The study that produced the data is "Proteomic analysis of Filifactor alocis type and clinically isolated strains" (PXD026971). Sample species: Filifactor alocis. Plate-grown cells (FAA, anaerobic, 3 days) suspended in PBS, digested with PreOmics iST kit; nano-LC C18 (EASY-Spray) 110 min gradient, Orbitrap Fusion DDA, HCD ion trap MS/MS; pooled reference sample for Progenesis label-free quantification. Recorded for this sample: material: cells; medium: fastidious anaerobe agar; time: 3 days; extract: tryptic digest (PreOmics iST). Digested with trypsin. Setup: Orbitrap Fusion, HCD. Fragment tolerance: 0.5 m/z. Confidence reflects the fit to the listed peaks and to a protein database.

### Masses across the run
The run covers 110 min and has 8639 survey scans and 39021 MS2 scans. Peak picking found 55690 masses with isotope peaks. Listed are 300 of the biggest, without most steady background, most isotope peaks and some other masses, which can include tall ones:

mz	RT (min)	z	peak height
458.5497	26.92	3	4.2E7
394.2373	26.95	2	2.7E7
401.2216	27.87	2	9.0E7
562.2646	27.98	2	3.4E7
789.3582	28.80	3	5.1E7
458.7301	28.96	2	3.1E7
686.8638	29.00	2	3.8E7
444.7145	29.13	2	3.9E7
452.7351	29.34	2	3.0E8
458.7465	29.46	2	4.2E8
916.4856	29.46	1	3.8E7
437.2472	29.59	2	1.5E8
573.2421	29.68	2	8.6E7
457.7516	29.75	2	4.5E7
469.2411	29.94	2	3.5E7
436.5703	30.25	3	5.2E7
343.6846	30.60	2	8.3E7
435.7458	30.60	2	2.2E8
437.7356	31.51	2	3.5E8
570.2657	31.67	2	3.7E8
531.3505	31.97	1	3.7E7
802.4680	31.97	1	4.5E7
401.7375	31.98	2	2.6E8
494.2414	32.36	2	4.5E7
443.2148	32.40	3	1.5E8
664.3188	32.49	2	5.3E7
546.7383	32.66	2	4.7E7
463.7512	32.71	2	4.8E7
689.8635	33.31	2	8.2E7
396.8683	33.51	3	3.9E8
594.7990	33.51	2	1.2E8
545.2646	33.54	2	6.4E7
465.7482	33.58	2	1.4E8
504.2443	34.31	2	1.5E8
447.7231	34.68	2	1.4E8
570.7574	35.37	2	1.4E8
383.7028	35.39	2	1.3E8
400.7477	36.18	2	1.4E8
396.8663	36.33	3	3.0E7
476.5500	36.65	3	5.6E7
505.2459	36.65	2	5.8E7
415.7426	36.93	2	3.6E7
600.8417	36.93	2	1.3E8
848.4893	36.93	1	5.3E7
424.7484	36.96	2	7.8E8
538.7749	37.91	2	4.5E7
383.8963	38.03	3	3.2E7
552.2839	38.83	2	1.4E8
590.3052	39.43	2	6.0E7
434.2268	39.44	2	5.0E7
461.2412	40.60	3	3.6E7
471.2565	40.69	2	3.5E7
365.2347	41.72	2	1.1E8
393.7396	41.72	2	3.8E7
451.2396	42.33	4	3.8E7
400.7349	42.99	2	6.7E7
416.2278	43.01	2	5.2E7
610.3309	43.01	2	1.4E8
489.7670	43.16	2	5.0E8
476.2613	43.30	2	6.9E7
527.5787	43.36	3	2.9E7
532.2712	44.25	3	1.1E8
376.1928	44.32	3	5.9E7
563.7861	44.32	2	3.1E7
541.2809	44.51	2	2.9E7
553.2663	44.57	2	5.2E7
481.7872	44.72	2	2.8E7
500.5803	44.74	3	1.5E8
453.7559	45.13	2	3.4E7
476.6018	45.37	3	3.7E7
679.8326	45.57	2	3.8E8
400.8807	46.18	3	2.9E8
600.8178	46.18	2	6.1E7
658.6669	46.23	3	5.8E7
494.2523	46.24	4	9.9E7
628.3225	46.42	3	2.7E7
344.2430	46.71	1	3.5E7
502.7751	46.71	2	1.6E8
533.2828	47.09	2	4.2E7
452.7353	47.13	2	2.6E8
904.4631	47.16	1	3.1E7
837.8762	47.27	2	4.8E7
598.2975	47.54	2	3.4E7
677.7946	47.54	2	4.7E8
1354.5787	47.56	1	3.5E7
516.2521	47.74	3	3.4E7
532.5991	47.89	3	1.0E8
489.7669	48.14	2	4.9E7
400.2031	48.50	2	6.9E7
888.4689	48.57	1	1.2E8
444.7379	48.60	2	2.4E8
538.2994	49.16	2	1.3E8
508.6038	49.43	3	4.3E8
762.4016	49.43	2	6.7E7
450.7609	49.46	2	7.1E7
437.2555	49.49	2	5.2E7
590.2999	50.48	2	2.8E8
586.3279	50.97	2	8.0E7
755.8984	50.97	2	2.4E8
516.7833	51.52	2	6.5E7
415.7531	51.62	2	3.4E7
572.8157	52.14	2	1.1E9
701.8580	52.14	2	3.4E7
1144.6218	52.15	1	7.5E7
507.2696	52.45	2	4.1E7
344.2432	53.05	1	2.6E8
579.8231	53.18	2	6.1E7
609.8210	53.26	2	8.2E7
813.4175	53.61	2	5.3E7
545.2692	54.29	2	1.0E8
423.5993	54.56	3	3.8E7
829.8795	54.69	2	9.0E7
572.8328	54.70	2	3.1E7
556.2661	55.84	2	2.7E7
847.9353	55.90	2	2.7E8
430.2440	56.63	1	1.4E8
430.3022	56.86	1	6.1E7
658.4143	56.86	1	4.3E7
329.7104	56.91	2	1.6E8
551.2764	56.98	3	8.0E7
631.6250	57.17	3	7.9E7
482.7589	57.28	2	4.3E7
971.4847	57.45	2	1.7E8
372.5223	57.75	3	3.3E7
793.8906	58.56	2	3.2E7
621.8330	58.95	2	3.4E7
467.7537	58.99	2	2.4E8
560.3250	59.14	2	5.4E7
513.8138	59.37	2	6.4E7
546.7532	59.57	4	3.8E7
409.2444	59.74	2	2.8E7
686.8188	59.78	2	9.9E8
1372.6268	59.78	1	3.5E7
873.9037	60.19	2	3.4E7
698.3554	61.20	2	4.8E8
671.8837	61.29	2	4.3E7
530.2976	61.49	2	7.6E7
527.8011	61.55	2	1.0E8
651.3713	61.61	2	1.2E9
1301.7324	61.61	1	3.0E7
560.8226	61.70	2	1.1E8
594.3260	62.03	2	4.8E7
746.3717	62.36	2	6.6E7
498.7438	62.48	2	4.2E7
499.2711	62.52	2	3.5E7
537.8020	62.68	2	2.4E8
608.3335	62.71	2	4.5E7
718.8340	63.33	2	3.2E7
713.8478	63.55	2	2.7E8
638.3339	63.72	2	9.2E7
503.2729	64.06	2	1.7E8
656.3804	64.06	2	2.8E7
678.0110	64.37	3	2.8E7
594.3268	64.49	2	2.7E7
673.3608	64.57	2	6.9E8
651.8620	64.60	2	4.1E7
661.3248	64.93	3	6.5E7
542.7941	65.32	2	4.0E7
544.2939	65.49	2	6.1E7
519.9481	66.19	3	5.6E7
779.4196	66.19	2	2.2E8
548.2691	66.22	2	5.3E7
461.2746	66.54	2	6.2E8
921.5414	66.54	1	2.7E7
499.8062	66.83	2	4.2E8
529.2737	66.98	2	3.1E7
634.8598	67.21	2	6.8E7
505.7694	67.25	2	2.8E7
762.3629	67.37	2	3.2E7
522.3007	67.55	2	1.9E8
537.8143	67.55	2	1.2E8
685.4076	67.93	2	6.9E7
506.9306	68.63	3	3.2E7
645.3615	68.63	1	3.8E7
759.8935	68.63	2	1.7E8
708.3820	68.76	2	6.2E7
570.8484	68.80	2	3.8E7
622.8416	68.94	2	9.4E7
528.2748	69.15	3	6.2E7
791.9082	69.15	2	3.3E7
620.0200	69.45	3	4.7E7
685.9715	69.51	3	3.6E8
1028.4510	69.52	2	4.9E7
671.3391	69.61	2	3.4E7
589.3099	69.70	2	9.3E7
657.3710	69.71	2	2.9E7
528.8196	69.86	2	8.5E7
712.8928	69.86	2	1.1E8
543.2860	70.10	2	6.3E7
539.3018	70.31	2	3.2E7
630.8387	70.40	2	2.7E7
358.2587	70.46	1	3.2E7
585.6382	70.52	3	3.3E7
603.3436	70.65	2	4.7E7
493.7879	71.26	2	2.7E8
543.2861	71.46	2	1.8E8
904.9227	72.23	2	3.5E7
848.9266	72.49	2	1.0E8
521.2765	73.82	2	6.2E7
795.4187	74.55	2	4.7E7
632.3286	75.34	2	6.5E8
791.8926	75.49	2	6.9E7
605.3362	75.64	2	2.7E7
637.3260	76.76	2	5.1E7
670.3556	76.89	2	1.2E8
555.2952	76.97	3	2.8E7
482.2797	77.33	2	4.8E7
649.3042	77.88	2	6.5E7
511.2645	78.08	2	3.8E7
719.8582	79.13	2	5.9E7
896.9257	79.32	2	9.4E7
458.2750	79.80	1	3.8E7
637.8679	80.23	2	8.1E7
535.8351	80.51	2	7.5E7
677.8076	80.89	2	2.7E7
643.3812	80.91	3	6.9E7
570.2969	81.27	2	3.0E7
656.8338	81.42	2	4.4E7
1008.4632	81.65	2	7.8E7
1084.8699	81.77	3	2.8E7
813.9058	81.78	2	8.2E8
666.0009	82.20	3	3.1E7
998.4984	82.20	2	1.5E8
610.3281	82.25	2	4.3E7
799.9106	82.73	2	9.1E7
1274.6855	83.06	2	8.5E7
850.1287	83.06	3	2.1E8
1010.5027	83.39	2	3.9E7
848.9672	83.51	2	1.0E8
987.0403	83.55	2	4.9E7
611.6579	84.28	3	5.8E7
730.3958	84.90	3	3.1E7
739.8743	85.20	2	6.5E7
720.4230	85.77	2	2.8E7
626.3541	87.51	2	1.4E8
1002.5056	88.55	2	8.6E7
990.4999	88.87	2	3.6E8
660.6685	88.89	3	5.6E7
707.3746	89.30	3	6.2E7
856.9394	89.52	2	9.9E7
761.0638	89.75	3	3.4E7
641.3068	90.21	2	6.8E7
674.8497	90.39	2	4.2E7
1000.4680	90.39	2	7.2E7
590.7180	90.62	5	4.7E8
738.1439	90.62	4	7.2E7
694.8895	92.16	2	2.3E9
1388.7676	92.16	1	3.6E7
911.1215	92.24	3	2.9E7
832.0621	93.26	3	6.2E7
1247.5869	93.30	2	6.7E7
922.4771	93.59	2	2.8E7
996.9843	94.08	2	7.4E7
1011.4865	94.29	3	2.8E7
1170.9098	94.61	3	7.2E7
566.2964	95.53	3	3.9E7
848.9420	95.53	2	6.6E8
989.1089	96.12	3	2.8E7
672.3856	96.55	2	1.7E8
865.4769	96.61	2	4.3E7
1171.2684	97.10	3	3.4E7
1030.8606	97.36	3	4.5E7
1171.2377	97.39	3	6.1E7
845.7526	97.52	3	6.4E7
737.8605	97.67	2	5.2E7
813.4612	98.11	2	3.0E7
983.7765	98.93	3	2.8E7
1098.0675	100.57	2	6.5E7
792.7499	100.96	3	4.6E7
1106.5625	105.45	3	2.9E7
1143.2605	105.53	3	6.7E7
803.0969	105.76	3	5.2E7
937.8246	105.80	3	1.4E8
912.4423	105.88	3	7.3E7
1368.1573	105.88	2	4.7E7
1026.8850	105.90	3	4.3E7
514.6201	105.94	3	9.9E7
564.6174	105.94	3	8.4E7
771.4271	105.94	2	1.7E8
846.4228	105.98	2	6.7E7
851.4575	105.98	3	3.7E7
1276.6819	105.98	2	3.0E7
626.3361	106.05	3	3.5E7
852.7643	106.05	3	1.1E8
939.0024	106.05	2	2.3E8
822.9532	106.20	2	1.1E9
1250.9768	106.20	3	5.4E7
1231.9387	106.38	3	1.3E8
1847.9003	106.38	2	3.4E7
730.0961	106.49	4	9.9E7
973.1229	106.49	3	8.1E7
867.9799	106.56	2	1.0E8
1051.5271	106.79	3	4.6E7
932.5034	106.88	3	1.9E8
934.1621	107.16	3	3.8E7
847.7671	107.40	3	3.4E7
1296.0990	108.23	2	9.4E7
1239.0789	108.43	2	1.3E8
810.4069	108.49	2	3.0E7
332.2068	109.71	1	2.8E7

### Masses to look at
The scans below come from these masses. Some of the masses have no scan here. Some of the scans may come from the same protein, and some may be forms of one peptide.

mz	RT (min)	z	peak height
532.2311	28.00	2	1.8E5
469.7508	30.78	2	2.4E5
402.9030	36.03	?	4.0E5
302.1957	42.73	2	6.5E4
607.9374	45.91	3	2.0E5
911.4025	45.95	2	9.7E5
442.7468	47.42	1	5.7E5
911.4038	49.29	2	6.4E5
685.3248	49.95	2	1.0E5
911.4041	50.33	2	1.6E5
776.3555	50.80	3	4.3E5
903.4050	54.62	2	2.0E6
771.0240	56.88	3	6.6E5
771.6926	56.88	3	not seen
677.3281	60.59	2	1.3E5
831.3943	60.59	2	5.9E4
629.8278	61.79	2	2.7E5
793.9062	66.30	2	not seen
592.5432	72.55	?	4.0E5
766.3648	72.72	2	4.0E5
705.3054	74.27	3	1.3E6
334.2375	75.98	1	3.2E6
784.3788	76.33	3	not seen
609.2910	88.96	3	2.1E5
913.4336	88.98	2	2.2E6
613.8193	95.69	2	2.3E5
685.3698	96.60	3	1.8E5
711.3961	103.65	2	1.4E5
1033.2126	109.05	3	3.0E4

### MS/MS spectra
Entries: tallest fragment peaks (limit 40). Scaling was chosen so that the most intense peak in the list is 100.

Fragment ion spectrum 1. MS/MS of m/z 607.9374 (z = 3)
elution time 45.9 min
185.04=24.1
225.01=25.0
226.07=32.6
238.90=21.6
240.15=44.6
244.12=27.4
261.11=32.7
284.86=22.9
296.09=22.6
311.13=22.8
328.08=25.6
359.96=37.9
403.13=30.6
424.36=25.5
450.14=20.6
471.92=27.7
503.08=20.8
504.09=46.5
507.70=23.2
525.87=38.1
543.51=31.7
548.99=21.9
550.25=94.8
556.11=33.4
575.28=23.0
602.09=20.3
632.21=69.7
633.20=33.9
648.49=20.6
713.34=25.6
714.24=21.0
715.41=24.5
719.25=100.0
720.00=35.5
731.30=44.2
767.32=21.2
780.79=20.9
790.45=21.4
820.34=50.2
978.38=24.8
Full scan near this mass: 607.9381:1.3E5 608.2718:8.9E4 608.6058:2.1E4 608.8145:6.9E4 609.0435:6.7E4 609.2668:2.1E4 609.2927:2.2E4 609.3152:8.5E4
What each peak is: 261.11: y2 | 504.09: y4 | 575.28: y5 | 632.21: y6 | 719.25: y7 | 820.34: y8 | 978.38: y10 | 731.30: b5 | 244.12: y2-NH3 | 403.13: b3-H2O | 602.09: precursor-H2O³⁺ | 633.20: y6 isotope
Top candidate: EQYM(+15.99)YLGTTSGANENK
Certainty: very strong, 99%
Source protein: Flavin reductase-like protein (HMPREF0389_01506, D6GTR7)

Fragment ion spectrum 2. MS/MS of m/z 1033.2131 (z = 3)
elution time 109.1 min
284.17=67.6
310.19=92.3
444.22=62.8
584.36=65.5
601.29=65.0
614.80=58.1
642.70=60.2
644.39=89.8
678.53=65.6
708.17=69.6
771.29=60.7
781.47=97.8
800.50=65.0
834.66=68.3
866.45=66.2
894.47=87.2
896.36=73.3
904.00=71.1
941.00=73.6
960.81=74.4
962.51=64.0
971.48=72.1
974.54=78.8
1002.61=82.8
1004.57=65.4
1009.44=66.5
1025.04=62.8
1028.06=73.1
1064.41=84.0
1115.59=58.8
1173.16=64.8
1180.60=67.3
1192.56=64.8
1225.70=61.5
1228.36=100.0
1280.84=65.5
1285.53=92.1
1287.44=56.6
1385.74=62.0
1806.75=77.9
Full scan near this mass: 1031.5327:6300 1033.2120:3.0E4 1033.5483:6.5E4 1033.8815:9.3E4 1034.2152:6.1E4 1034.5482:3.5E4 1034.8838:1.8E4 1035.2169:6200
What each peak is: 781.47: y7 | 894.47: y8 | 1285.53: y11 | 310.19: b3 | 896.36: b9
Top candidate: IVPVITEGSSVTTSINDVDYIITEYGIAK
Certainty: very weak, 30%
Alternative assignments: EGNNNALVVGFIANVSLDPAMVMVGIIPSR [very weak, 15%]; something unlisted [weak, 55%]
Source protein: 4-hydroxybutyrate coenzyme A transferase (cat, D6GQD7), if the peptide is right

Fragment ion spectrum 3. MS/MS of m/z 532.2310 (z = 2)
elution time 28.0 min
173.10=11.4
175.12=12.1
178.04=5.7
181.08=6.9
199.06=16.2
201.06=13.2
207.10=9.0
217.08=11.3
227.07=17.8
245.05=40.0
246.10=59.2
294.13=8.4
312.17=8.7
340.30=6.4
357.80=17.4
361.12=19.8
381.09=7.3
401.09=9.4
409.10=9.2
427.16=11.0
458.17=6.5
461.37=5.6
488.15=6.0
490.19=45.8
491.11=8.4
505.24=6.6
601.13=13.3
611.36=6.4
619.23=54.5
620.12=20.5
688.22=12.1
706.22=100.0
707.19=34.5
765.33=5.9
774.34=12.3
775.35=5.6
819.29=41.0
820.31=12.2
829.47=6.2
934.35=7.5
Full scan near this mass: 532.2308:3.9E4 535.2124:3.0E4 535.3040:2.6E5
What each peak is: 175.12: y1 | 246.10: y2 | 361.12: y3 | 490.19: y4 | 619.23: y5 | 706.22: y6 | 819.29: y7 | 934.35: y8 | 245.05: b2 | 601.13: y5-H2O | 688.22: y6-H2O | 227.07: b2-H2O | 340.30: b3-H2O | 427.16: b4-H2O | 217.08: a2 | 491.11: y4 isotope | 620.12: y5 isotope | 707.19: y6 isotope | 820.31: y7 isotope
Top candidate: EDLSEEDAR
Certainty: very strong, 99%
Source protein: ParB-like N-terminal domain-containing protein (HMPREF0389_01217, D6GSY0)

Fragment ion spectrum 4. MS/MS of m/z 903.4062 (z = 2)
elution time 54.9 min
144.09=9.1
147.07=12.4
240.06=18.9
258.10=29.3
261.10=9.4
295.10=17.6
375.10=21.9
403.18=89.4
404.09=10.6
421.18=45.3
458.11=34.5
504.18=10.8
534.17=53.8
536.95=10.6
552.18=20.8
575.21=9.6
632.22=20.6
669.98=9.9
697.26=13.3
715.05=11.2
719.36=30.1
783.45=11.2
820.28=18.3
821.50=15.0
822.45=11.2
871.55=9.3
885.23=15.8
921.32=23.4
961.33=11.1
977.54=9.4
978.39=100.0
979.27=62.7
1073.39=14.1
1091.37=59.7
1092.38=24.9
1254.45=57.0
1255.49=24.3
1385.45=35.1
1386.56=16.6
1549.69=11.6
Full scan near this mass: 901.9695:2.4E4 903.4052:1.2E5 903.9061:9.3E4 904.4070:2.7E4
Compared with scan 1, the neutral mass is about 15.99 Da lighter. Shared peaks include scan 1's y2, y4, y5, y6, y7, y8 and y10. Moved by the same mass: that scan's b5 to 715.05.
What each peak is: 147.07: y1 | 261.10: y2 | 504.18: y4 | 575.21: y5 | 632.22: y6 | 719.36: y7 | 820.28: y8 | 921.32: y9 | 978.39: y10 | 1091.37: y11 | 1254.45: y12 | 1385.45: y13 | 258.10: b2 | 421.18: b3 | 552.18: b4 | 715.05: b5 | 885.23: b7 | 961.33: y10-NH3 | 1073.39: y11-H2O | 240.06: b2-H2O | 403.18: b3-H2O | 534.17: b4-H2O | 697.26: b5-H2O | 979.27: y10 isotope | 1092.38: y11 isotope | 1255.49: y12 isotope | 1386.56: y13 isotope
Top candidate: EQYMYLGTTSGANENK
Certainty: very strong, 99%
Source protein: Flavin reductase-like protein (HMPREF0389_01506, D6GTR7)

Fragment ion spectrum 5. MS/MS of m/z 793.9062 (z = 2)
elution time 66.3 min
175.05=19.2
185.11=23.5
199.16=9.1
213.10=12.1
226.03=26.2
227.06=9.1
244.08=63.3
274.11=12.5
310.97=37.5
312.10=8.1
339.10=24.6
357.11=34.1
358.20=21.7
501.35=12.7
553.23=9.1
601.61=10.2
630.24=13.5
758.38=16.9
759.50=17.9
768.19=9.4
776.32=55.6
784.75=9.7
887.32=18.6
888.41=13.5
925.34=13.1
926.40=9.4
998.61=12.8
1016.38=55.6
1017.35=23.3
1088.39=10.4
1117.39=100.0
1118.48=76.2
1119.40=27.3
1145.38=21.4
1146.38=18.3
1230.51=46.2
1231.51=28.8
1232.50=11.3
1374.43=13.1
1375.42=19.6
What each peak is: 175.05: y1 | 274.11: y2 | 501.35: y4 | 630.24: y5 | 758.38: y6 | 887.32: y7 | 1016.38: y8 | 1117.39: y9 | 1230.51: y10 | 244.08: b2 | 357.11: b3 | 226.03: b2-H2O | 339.10: b3-H2O | 553.23: b5-H2O | 784.75: precursor-H2O²⁺ | 888.41: y7 isotope | 1017.35: y8 isotope | 1118.48: y9 isotope | 1231.51: y10 isotope
Top candidate: ENILTEEQENIVR
Certainty: very strong, 99%
Source protein: ParB-like N-terminal domain-containing protein (HMPREF0389_01217, D6GSY0)

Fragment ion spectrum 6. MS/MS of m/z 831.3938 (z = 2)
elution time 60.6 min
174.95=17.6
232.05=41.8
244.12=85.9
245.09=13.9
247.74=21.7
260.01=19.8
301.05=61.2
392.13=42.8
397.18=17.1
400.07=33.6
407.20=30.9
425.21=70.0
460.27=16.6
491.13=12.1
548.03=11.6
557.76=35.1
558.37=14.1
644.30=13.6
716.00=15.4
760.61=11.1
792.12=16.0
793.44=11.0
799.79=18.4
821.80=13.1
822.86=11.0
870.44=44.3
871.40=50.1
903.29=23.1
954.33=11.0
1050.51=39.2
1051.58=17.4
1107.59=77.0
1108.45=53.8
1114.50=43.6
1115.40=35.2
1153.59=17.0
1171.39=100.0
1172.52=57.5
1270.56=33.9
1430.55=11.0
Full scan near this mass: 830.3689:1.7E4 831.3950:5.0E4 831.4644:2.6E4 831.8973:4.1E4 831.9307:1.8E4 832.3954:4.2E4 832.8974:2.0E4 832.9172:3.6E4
What each peak is: 174.95: y1 | 460.27: y4 | 644.30: y6 | 870.44: y8 | 1114.50: y10 | 557.76: y10²⁺ | 1171.39: y11 | 1270.56: y12 | 1430.55: y13 | 716.00: y13²⁺ | 232.05: b2 | 392.13: b3 | 491.13: b4 | 548.03: b5 | 792.12: b7 | 1153.59: y11-H2O | 1115.40: y10 isotope | 1172.52: y11 isotope
Top candidate: AC(+57.02)C(+57.02)VGPM(+15.99)PEAIVSVR
Certainty: very strong, 99%
Source protein: Flavin reductase-like protein (HMPREF0389_01506, D6GTR7)

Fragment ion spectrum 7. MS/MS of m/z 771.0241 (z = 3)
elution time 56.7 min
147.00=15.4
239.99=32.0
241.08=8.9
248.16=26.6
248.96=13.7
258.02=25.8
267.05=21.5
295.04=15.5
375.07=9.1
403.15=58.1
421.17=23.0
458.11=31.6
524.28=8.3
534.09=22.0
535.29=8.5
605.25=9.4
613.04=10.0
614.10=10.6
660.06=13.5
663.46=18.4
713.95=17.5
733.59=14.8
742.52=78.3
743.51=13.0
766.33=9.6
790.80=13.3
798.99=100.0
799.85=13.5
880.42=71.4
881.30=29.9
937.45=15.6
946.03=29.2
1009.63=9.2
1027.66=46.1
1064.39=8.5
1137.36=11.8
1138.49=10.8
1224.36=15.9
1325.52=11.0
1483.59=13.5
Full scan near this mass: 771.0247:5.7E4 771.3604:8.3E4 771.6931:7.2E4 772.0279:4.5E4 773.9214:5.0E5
Relative to scan 4, this peptide measures about 505.25 Da heavier. Shared peaks include that scan's b2, b3 and y1. Shifted by that mass: that scan's y2 to 766.33 (y6 here), y4 to 1009.63 (y8 here), y6 to 1137.36 (y10 here), y7 to 1224.36 (y11 here), y8 to 1325.52 (y12 here).
What each peak is: 147.00: y1 | 248.16: y2 | 524.28: y4 | 766.33: y6 | 1009.63: y8 | 1137.36: y10 | 1224.36: y11 | 613.04: y11²⁺ | 1325.52: y12 | 663.46: y12²⁺ | 713.95: y13²⁺ | 1483.59: y14 | 742.52: y14²⁺ | 798.99: y15²⁺ | 880.42: y16²⁺ | 946.03: y17²⁺ | 1027.66: y18²⁺ | 258.02: b2 | 421.17: b3 | 239.99: b2-H2O | 534.09: b4-H2O | 403.15: b3-H2O or y11-H2O³⁺ | 535.29: b4-H2O isotope
Top candidate: EQYMYLGTTSGANENKFETK
Certainty: very strong, 99%
Source protein: Flavin reductase-like protein (HMPREF0389_01506, D6GTR7)

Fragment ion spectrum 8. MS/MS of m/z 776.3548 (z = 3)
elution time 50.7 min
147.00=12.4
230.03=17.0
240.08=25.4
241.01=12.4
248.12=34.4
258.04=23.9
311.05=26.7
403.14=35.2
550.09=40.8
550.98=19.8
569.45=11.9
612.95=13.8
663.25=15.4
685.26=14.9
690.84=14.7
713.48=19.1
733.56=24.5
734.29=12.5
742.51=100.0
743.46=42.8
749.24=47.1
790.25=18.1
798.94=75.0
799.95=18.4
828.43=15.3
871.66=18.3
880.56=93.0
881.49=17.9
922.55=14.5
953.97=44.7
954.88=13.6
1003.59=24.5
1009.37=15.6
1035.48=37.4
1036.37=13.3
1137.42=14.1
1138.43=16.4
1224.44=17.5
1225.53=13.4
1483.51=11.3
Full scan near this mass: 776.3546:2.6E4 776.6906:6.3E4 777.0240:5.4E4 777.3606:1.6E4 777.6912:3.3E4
Against scan 7, this peptide measures about 15.99 Da heavier. Recurring here: scan 7's y10, y11, y11²⁺, y12²⁺, y14, y14²⁺, y15²⁺ and y16²⁺. Shifted by that mass, divided by the ion's charge: that scan's y17²⁺ to 953.97, y18²⁺ to 1035.48.
What each peak is: 147.00: y1 | 248.12: y2 | 1009.37: y8 | 1137.42: y10 | 569.45: y10²⁺ | 1224.44: y11 | 612.95: y11²⁺ | 663.25: y12²⁺ | 1483.51: y14 | 742.51: y14²⁺ | 798.94: y15²⁺ | 880.56: y16²⁺ | 953.97: y17²⁺ | 1035.48: y18²⁺ | 690.84: y18³⁺ | 258.04: b2 | 749.24: y6-NH3 | 240.08: b2-H2O | 550.09: b4-H2O | 230.03: a2 or y2-H2O | 403.14: b3-H2O or y11-H2O³⁺ | 733.56: y19³⁺ or y14-H2O²⁺ | 550.98: b4-H2O isotope | 1225.53: y11 isotope
Top candidate: EQYM(+15.99)YLGTTSGANENKFETK
Certainty: very strong, 99%
Source protein: Flavin reductase-like protein (HMPREF0389_01506, D6GTR7)

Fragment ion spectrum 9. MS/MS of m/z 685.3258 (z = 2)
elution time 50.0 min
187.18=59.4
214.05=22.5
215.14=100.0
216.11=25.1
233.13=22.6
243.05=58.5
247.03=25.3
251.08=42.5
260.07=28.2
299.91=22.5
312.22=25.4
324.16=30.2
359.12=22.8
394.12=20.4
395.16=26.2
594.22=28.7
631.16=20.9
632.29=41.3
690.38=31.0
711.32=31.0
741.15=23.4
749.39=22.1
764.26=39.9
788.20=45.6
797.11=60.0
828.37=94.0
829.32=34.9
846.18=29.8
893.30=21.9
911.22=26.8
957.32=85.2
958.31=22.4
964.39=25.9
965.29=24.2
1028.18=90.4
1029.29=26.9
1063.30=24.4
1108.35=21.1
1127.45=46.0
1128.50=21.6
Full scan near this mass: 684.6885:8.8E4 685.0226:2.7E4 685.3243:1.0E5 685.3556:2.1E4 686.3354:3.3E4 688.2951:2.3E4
What each peak is: 594.22: y5 | 741.15: y6 | 828.37: y7 | 957.32: y8 | 1028.18: y9 | 1127.45: y10 | 243.05: b2 | 214.05: y2-H2O | 324.16: b3-H2O | 395.16: b4-H2O | 215.14: a2 | 829.32: y7 isotope | 958.31: y8 isotope | 1029.29: y9 isotope | 1128.50: y10 isotope
Top candidate: EIVAESFQM(+15.99)SGR
Certainty: very strong, 99%
Source protein: ParB-like N-terminal domain-containing protein (HMPREF0389_01217, D6GSY0)

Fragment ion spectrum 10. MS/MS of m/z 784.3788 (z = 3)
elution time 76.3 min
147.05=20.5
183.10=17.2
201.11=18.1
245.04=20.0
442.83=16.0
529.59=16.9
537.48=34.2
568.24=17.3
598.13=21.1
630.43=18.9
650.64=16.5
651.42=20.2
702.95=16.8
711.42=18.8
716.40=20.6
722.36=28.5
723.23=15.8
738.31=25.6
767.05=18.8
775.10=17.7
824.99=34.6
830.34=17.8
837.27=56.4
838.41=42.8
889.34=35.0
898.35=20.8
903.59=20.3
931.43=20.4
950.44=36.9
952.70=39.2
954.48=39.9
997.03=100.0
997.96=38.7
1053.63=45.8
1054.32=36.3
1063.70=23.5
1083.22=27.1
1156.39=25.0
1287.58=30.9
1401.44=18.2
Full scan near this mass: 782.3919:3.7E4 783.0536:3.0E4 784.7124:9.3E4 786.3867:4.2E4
What each peak is: 537.48: y4 | 651.42: y5 | 722.36: y6 | 837.27: y7 | 950.44: y8 | 1063.70: y9 | 767.05: y13²⁺ | 997.03: y17²⁺ | 1053.63: y18²⁺ | 702.95: y18³⁺ | 245.04: b2 | 1287.58: b11 | 1156.39: b10-H2O | 898.35: b16-H2O²⁺ | 889.34: b8 or y15²⁺ | 723.23: y6 isotope
Top candidate: EDLSEEDAREIIIDANYAQR isolated at M+1
Certainty: very strong, 99%
Source protein: ParB-like N-terminal domain-containing protein (HMPREF0389_01217, D6GSY0)

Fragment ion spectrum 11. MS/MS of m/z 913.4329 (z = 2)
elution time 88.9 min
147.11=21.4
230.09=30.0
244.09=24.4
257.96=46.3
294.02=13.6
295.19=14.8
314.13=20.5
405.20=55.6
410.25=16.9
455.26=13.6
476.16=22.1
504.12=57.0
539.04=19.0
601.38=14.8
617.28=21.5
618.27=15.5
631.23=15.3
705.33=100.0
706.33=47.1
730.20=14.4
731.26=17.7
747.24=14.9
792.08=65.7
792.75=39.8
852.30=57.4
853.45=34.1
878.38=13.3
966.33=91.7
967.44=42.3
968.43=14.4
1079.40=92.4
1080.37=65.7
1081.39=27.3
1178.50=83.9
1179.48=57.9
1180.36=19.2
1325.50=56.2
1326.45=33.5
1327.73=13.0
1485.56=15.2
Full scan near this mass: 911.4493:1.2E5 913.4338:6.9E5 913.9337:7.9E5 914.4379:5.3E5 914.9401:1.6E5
What each peak is: 147.11: y1 | 294.02: y2 | 705.33: y6 | 852.30: y7 | 966.33: y8 | 1079.40: y9 | 1178.50: y10 | 1325.50: y11 | 1485.56: y12 | 792.08: y13²⁺ | 244.09: b2 | 747.24: b6 | 476.16: y4-H2O | 631.23: b5-NH3 | 730.20: b6-NH3 | 706.33: y6 isotope | 853.45: y7 isotope | 967.44: y8 isotope | 1080.37: y9 isotope | 1179.48: y10 isotope | 1326.45: y11 isotope
Top candidate: ENPC(+57.02)FVINFPNEAFK
Certainty: very strong, 99%
Source protein: Flavin reductase-like protein (HMPREF0389_01506, D6GTR7)

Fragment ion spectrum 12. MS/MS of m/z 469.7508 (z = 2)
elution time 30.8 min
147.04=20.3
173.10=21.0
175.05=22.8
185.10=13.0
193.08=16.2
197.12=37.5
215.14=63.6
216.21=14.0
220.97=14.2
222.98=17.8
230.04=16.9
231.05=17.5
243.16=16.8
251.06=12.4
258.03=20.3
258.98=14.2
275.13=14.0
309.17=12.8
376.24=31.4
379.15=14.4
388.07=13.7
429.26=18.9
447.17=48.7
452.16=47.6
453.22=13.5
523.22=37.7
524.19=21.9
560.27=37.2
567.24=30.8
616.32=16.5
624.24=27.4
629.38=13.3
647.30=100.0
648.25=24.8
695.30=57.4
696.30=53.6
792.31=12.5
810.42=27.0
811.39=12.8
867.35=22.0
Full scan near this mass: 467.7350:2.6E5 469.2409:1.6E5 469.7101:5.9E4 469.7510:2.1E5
What each peak is: 147.04: y1 | 275.13: y2 | 376.24: y3 | 447.17: y4 | 560.27: y5 | 647.30: y6 | 810.42: y7 | 867.35: y8 | 379.15: b4 | 792.31: b8 | 258.03: y2-NH3 | 648.25: y6 isotope | 811.39: y7 isotope
Top candidate: AGYSLATQK
Certainty: very strong, 99%
Source protein: ParB-like N-terminal domain-containing protein (HMPREF0389_01217, D6GSY0)

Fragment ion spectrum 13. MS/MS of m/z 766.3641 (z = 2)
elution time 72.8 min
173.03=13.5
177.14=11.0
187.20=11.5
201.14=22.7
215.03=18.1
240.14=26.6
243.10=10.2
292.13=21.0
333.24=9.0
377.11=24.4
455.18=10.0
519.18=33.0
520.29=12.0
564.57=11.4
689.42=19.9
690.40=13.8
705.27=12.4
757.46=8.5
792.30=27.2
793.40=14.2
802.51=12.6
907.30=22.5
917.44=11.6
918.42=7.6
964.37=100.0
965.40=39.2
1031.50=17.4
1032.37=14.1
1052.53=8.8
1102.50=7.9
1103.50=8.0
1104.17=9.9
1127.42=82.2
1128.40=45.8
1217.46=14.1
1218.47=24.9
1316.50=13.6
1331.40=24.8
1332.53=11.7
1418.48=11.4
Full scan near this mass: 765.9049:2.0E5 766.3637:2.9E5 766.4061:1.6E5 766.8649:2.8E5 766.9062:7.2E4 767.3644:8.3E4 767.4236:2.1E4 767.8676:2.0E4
What each peak is: -
Top candidate: no confident match

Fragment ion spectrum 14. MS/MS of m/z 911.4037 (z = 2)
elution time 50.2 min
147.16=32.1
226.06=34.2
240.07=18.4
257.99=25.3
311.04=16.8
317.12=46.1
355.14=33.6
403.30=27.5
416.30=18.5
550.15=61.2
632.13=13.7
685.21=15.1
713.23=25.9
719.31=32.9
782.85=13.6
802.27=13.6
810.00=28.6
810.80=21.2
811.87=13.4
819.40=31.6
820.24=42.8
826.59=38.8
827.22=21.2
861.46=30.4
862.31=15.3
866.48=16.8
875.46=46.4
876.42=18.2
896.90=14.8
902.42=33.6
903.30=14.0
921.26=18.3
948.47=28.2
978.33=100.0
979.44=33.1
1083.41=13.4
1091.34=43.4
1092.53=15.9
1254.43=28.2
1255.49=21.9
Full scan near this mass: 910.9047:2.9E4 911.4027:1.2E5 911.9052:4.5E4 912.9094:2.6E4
Same neutral mass as scan 1, in a different charge state, but 4 min later. Recurring here: scan 1's y6, y7, y8 and y10.
What each peak is: 147.16: y1 | 632.13: y6 | 719.31: y7 | 820.24: y8 | 921.26: y9 | 978.33: y10 | 1091.34: y11 | 1254.43: y12 | 782.85: y14²⁺ | 257.99: b2 | 802.27: y8-H2O | 240.07: b2-H2O | 550.15: b4-H2O | 713.23: b5-H2O | 827.22: b6-NH3 | 902.42: precursor-H2O²⁺ | 979.44: y10 isotope | 1092.53: y11 isotope | 1255.49: y12 isotope
Top candidate: EQYM(+15.99)YLGTTSGANENK
Certainty: very strong, 99%
Source protein: Flavin reductase-like protein (HMPREF0389_01506, D6GTR7)

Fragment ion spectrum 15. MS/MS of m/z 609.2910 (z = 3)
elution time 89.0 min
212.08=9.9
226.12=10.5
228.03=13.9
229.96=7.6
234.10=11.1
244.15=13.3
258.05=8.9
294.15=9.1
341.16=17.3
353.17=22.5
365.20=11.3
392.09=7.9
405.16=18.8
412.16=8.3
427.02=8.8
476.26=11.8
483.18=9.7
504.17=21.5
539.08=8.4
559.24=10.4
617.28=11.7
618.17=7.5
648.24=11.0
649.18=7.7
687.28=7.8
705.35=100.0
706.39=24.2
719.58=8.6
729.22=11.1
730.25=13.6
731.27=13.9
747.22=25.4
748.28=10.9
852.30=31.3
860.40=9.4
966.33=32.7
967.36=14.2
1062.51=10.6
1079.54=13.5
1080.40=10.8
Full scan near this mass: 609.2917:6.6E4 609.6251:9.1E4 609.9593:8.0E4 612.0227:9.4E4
Same neutral mass as scan 11, at another charge and at about the same time. Recurring here: that scan's b2, b6, y2, y6, y7, y8 and y9.
What each peak is: 294.15: y2 | 365.20: y3 | 705.35: y6 | 353.17: y6²⁺ | 852.30: y7 | 427.02: y7²⁺ | 966.33: y8 | 1079.54: y9 | 244.15: b2 | 341.16: b3 | 648.24: b5 | 747.22: b6 | 860.40: b7 | 731.27: b12²⁺ | 476.26: y4-H2O | 687.28: y6-H2O | 1062.51: y9-NH3 | 226.12: b2-H2O | 483.18: b4-H2O | 729.22: b6-H2O | 730.25: b6-NH3 | 706.39: y6 isotope | 748.28: b6 isotope | 967.36: y8 isotope | 1080.40: y9 isotope
Top candidate: ENPC(+57.02)FVINFPNEAFK
Certainty: very strong, 99%
Source protein: Flavin reductase-like protein (HMPREF0389_01506, D6GTR7)

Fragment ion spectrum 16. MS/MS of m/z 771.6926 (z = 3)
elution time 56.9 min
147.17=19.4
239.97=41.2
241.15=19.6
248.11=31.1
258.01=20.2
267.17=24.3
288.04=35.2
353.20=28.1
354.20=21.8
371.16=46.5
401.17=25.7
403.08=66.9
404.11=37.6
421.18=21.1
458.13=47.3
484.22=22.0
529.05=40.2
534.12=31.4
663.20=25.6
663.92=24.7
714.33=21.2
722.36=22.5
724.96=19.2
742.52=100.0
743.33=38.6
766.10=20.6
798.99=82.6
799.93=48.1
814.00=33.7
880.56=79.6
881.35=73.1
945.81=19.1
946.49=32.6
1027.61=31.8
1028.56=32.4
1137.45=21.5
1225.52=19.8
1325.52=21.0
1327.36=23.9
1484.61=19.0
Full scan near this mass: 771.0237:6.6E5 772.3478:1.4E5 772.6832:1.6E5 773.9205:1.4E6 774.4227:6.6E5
What each peak is: 147.17: y1 | 248.11: y2 | 1137.45: y10 | 1325.52: y12 | 663.20: y12²⁺ | 714.33: y13²⁺ | 742.52: y14²⁺ | 798.99: y15²⁺ | 880.56: y16²⁺ | 945.81: y17²⁺ | 1027.61: y18²⁺ | 258.01: b2 | 421.18: b3 | 534.12: b4-H2O | 403.08: b3-H2O or y11-H2O³⁺
Top candidate: EQYMYLGTTSGANENKFETK isolated at M+2
Certainty: very strong, 99%
Source protein: Flavin reductase-like protein (HMPREF0389_01506, D6GTR7)

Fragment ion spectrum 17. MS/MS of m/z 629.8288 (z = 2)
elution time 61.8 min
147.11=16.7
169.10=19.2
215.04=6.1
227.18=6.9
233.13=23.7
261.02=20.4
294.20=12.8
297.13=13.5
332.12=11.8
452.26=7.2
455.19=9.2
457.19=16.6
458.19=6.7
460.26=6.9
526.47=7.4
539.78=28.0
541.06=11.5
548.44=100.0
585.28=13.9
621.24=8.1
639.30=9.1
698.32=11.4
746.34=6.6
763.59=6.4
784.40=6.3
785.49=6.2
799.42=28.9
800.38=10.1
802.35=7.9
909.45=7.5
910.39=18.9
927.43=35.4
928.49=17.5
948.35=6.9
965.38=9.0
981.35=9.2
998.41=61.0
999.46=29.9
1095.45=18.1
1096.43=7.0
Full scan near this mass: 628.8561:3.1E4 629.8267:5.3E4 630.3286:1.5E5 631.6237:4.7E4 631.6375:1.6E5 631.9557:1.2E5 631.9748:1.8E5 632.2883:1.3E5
What each peak is: 147.11: y1 | 294.20: y2 | 457.19: y3 | 585.28: y4 | 698.32: y5 | 799.42: y6 | 927.43: y7 | 998.41: y8 | 548.44: y9²⁺ | 261.02: b2 | 332.12: b3 | 460.26: b4 | 802.35: b7 | 965.38: b8 | 909.45: y7-H2O | 910.39: y7-NH3 | 455.19: y7-H2O²⁺ | 981.35: y8-NH3 | 784.40: b7-H2O | 948.35: b8-NH3 | 233.13: a2 | 1095.45: y9 or b9-NH3 | 458.19: y3 isotope | 800.38: y6 isotope | 928.49: y7 isotope | 999.46: y8 isotope
Top candidate: YPAQTLQYFK
Certainty: very strong, 99%
Source protein: ParB-like N-terminal domain-containing protein (HMPREF0389_01217, D6GSY0)

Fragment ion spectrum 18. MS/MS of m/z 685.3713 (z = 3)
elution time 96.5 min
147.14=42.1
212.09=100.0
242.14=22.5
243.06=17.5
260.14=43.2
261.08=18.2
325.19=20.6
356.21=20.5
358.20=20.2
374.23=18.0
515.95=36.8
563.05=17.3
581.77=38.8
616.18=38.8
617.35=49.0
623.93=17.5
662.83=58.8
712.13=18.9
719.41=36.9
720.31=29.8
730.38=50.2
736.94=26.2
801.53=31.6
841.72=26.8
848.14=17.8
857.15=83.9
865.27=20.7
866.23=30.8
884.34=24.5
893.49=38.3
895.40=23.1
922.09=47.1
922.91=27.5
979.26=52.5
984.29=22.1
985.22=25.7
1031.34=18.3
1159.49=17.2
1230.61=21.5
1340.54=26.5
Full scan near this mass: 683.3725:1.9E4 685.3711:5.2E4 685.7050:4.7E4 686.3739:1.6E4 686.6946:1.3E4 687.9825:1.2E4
What each peak is: 147.14: y1 | 260.14: y2 | 617.35: y5 | 730.38: y6 | 893.49: y7 | 515.95: y8²⁺ | 1159.49: y9 | 1230.61: y10 | 616.18: y10²⁺ | 736.94: y12²⁺ | 801.53: y13²⁺ | 865.27: y14²⁺ | 922.09: y15²⁺ | 979.26: y16²⁺ | 212.09: b2 | 325.19: b3 | 895.40: b8 | 581.77: b10²⁺ | 662.83: b11²⁺ | 719.41: b12²⁺ | 841.72: b14²⁺ | 242.14: y2-H2O | 356.21: y3-NH3 or b6²⁺
Top candidate: PNIQEEIAEHYLPFILK
Certainty: very strong, 99%
Source protein: ParB-like N-terminal domain-containing protein (HMPREF0389_01217, D6GSY0)

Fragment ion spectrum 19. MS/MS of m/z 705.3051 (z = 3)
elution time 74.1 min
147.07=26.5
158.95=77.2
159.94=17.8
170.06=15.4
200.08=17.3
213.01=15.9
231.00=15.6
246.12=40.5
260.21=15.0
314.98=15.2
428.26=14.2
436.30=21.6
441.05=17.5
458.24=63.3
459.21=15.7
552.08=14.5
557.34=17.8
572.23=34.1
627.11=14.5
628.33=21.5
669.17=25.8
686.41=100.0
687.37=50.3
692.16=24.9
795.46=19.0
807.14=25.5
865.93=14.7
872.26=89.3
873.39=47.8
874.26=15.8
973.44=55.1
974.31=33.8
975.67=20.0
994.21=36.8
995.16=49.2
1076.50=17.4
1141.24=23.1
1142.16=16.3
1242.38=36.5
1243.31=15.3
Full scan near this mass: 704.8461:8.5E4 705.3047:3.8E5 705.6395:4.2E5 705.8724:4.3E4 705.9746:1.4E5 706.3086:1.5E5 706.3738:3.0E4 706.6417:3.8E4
What each peak is: -
Top candidate: not identified

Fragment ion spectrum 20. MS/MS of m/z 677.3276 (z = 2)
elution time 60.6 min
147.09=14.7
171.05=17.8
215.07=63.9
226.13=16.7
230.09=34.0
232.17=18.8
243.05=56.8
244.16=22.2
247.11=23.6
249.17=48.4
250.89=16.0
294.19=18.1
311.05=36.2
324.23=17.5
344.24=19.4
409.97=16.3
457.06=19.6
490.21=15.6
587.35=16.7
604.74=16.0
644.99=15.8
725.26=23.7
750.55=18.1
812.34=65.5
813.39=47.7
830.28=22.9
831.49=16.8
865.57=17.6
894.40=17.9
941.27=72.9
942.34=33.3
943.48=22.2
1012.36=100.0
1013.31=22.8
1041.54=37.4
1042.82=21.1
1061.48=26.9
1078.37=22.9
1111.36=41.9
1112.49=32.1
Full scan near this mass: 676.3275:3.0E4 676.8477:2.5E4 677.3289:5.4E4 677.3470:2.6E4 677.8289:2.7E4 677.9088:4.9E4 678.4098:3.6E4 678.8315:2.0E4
Relative to scan 9, the neutral mass is about 16.00 Da lighter. Shared peaks include scan 9's b2. Shifted by that mass: scan 9's y6 to 725.26, y7 to 812.34, y8 to 941.27, y9 to 1012.36, y10 to 1111.36.
What each peak is: 232.17: y2 | 725.26: y6 | 812.34: y7 | 941.27: y8 | 1012.36: y9 | 1111.36: y10 | 243.05: b2 | 324.23: b3-H2O | 215.07: a2 | 942.34: y8 isotope | 1013.31: y9 isotope | 1112.49: y10 isotope
Top candidate: EIVAESFQMSGR
Certainty: very strong, 99%
Source protein: ParB-like N-terminal domain-containing protein (HMPREF0389_01217, D6GSY0)

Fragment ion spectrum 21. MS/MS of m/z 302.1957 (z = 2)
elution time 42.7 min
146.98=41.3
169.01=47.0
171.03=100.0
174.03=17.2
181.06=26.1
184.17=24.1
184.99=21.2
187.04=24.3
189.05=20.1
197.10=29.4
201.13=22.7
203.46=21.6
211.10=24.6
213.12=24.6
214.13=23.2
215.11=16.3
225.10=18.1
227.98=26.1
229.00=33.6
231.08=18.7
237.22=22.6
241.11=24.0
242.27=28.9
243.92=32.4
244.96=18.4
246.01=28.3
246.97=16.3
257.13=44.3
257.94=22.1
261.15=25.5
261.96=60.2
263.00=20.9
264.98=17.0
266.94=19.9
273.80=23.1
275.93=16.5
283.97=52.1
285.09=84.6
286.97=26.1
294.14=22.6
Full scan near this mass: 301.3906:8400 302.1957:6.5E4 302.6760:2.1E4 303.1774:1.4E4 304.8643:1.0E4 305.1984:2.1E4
What each peak is: -
Top candidate: unknown

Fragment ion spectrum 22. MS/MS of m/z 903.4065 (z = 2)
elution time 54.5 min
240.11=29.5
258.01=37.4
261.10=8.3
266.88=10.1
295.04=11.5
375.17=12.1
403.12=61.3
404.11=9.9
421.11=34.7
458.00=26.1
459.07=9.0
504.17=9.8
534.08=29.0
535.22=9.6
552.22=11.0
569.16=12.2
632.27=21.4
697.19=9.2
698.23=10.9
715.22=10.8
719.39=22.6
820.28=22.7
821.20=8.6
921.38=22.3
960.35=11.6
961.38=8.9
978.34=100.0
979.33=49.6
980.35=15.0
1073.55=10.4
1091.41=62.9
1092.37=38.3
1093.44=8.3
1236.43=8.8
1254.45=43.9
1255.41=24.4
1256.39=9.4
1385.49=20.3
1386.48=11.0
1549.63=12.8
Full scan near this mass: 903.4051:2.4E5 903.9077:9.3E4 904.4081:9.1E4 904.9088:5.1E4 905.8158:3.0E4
Same precursor as scan 4 and at about the same time. The peaks in common include that scan's y6, y7, y8, y9, y10, y11, y12 and y13.
What each peak is: 261.10: y2 | 504.17: y4 | 632.27: y6 | 719.39: y7 | 820.28: y8 | 921.38: y9 | 978.34: y10 | 1091.41: y11 | 1254.45: y12 | 1385.49: y13 | 258.01: b2 | 421.11: b3 | 552.22: b4 | 715.22: b5 | 960.35: y10-H2O | 1236.43: y12-H2O | 240.11: b2-H2O | 403.12: b3-H2O | 534.08: b4-H2O | 697.19: b5-H2O | 698.23: b5-NH3 | 535.22: b4-H2O isotope | 821.20: y8 isotope | 979.33: y10 isotope | 1092.37: y11 isotope | 1255.41: y12 isotope | 1386.48: y13 isotope
Top candidate: EQYMYLGTTSGANENK
Certainty: very strong, 99%
Source protein: Flavin reductase-like protein (HMPREF0389_01506, D6GTR7)

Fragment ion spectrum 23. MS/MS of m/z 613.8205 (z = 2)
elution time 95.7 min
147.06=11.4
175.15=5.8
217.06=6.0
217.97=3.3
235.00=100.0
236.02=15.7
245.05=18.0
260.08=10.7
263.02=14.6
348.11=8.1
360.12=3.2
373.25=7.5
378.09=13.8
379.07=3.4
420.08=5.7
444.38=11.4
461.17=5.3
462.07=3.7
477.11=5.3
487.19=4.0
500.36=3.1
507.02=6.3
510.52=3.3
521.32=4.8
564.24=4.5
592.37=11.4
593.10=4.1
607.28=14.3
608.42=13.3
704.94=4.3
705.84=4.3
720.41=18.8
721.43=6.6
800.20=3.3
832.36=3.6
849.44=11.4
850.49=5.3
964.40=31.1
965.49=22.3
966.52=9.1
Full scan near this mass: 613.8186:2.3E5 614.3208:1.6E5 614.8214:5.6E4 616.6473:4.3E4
What each peak is: 147.06: y1 | 260.08: y2 | 373.25: y3 | 444.38: y4 | 607.28: y5 | 720.41: y6 | 849.44: y7 | 964.40: y8 | 263.02: b2 | 378.09: b3 | 507.02: b4 | 832.36: y7-NH3 | 245.05: b2-H2O | 360.12: b3-H2O | 235.00: a2 | 379.07: b3 isotope | 721.43: y6 isotope | 850.49: y7 isotope | 965.49: y8 isotope
Top candidate: DFDEIYAIIK
Certainty: very strong, 99%
Source protein: ParB-like N-terminal domain-containing protein (HMPREF0389_01217, D6GSY0)

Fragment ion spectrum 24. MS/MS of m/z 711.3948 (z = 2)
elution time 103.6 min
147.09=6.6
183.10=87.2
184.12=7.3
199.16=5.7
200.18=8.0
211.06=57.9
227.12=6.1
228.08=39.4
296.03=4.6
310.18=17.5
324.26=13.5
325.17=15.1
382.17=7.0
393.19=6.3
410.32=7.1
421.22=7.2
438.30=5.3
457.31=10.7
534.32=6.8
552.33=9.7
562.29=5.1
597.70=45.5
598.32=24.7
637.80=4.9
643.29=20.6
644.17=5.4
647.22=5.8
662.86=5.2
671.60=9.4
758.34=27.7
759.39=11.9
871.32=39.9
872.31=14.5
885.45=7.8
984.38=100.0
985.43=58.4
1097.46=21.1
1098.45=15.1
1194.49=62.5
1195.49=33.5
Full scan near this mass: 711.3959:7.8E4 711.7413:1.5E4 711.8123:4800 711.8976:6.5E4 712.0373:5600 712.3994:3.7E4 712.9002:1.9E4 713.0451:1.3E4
What each peak is: 147.09: y1 | 310.18: y2 | 457.31: y3 | 643.29: y4 | 758.34: y5 | 871.32: y6 | 984.38: y7 | 1097.46: y8 | 1194.49: y9 | 597.70: y9²⁺ | 228.08: b2 | 325.17: b3 | 438.30: b4 | 211.06: b2-NH3 | 421.22: b4-NH3 | 534.32: b5-NH3 | 647.22: b6-NH3 | 200.18: a2 | 410.32: a4 | 644.17: y4 isotope | 759.39: y5 isotope | 872.31: y6 isotope | 985.43: y7 isotope | 1098.45: y8 isotope | 1195.49: y9 isotope
Top candidate: LNPILLDWFYK
Certainty: very strong, 99%
Source protein: ParB-like N-terminal domain-containing protein (HMPREF0389_01217, D6GSY0)

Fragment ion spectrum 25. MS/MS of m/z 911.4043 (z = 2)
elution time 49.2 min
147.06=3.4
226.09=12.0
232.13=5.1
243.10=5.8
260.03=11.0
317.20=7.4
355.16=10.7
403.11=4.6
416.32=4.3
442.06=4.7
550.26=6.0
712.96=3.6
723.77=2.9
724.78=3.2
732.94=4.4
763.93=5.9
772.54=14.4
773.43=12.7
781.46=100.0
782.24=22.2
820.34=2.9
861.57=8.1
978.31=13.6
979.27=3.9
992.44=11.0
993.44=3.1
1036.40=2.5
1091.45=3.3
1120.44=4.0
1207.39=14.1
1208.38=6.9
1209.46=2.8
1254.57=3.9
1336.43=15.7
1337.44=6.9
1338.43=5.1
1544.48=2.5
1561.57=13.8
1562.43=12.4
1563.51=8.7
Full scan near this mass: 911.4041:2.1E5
Same precursor as scan 14. Recurring here: scan 14's y1, y8, y10, y11 and y12.
What each peak is: 147.06: y1 | 820.34: y8 | 978.31: y10 | 1091.45: y11 | 1254.57: y12 | 1561.57: b14 | 781.46: b14²⁺ | 243.10: y2-H2O | 403.11: b3-H2O | 550.26: b4-H2O | 1544.48: b14-NH3 | 979.27: y10 isotope | 1562.43: b14 isotope
Top candidate: EQYM(+15.99)YLGTTSGANENK
Certainty: strong, 90%
Source protein: Flavin reductase-like protein (HMPREF0389_01506, D6GTR7)

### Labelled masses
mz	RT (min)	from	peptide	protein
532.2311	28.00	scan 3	EDLSEEDAR	ParB-like N-terminal domain-containing protein (D6GSY0)
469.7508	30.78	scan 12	AGYSLATQK	ParB-like N-terminal domain-containing protein (D6GSY0)
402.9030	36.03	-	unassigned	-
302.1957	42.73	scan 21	unassigned	-
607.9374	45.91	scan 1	EQYM(+15.99)YLGTTSGANENK	Flavin reductase-like protein (D6GTR7)
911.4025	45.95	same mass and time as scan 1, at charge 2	EQYM(+15.99)YLGTTSGANENK	Flavin reductase-like protein (D6GTR7)
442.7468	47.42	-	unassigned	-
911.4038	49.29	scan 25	EQYM(+15.99)YLGTTSGANENK	Flavin reductase-like protein (D6GTR7)
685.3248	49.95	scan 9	EIVAESFQM(+15.99)SGR	ParB-like N-terminal domain-containing protein (D6GSY0)
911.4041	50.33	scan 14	EQYM(+15.99)YLGTTSGANENK	Flavin reductase-like protein (D6GTR7)
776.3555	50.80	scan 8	EQYM(+15.99)YLGTTSGANENKFETK	Flavin reductase-like protein (D6GTR7)
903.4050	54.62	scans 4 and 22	EQYMYLGTTSGANENK	Flavin reductase-like protein (D6GTR7)
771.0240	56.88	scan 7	EQYMYLGTTSGANENKFETK	Flavin reductase-like protein (D6GTR7)
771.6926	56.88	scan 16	EQYMYLGTTSGANENKFETK isolated at M+2	Flavin reductase-like protein (D6GTR7)
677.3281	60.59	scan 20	EIVAESFQMSGR	ParB-like N-terminal domain-containing protein (D6GSY0)
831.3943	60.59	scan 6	AC(+57.02)C(+57.02)VGPM(+15.99)PEAIVSVR	Flavin reductase-like protein (D6GTR7)
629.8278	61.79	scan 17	YPAQTLQYFK	ParB-like N-terminal domain-containing protein (D6GSY0)
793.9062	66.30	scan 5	ENILTEEQENIVR	ParB-like N-terminal domain-containing protein (D6GSY0)
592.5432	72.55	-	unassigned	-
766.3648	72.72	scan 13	unassigned	-
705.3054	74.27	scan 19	unassigned	-
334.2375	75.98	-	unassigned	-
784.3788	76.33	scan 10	EDLSEEDAREIIIDANYAQR isolated at M+1	ParB-like N-terminal domain-containing protein (D6GSY0)
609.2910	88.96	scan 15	ENPC(+57.02)FVINFPNEAFK	Flavin reductase-like protein (D6GTR7)
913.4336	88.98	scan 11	ENPC(+57.02)FVINFPNEAFK	Flavin reductase-like protein (D6GTR7)
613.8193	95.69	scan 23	DFDEIYAIIK	ParB-like N-terminal domain-containing protein (D6GSY0)
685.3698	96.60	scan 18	PNIQEEIAEHYLPFILK	ParB-like N-terminal domain-containing protein (D6GSY0)
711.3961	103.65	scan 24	LNPILLDWFYK	ParB-like N-terminal domain-containing protein (D6GSY0)
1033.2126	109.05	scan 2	IVPVITEGSSVTTSINDVDYIITEYGIAK (only a guess)	cat, if the peptide is right

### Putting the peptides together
- Scans 1, 4, 6, 7, 8, 11, 14, 15, 16, 22 and 25: 4 peptides of Flavin reductase-like protein (HMPREF0389_01506, D6GTR7). These scans cover residues 19-33 and 73-107 of its 173 residues.
- Scans 3, 5, 9, 10, 12, 17, 18, 20, 23 and 24: 9 peptides of ParB-like N-terminal domain-containing protein (HMPREF0389_01217, D6GSY0). These scans cover residues 9-30, 121-150, 186-197, 208-218 and 234-260 of its 317 residues.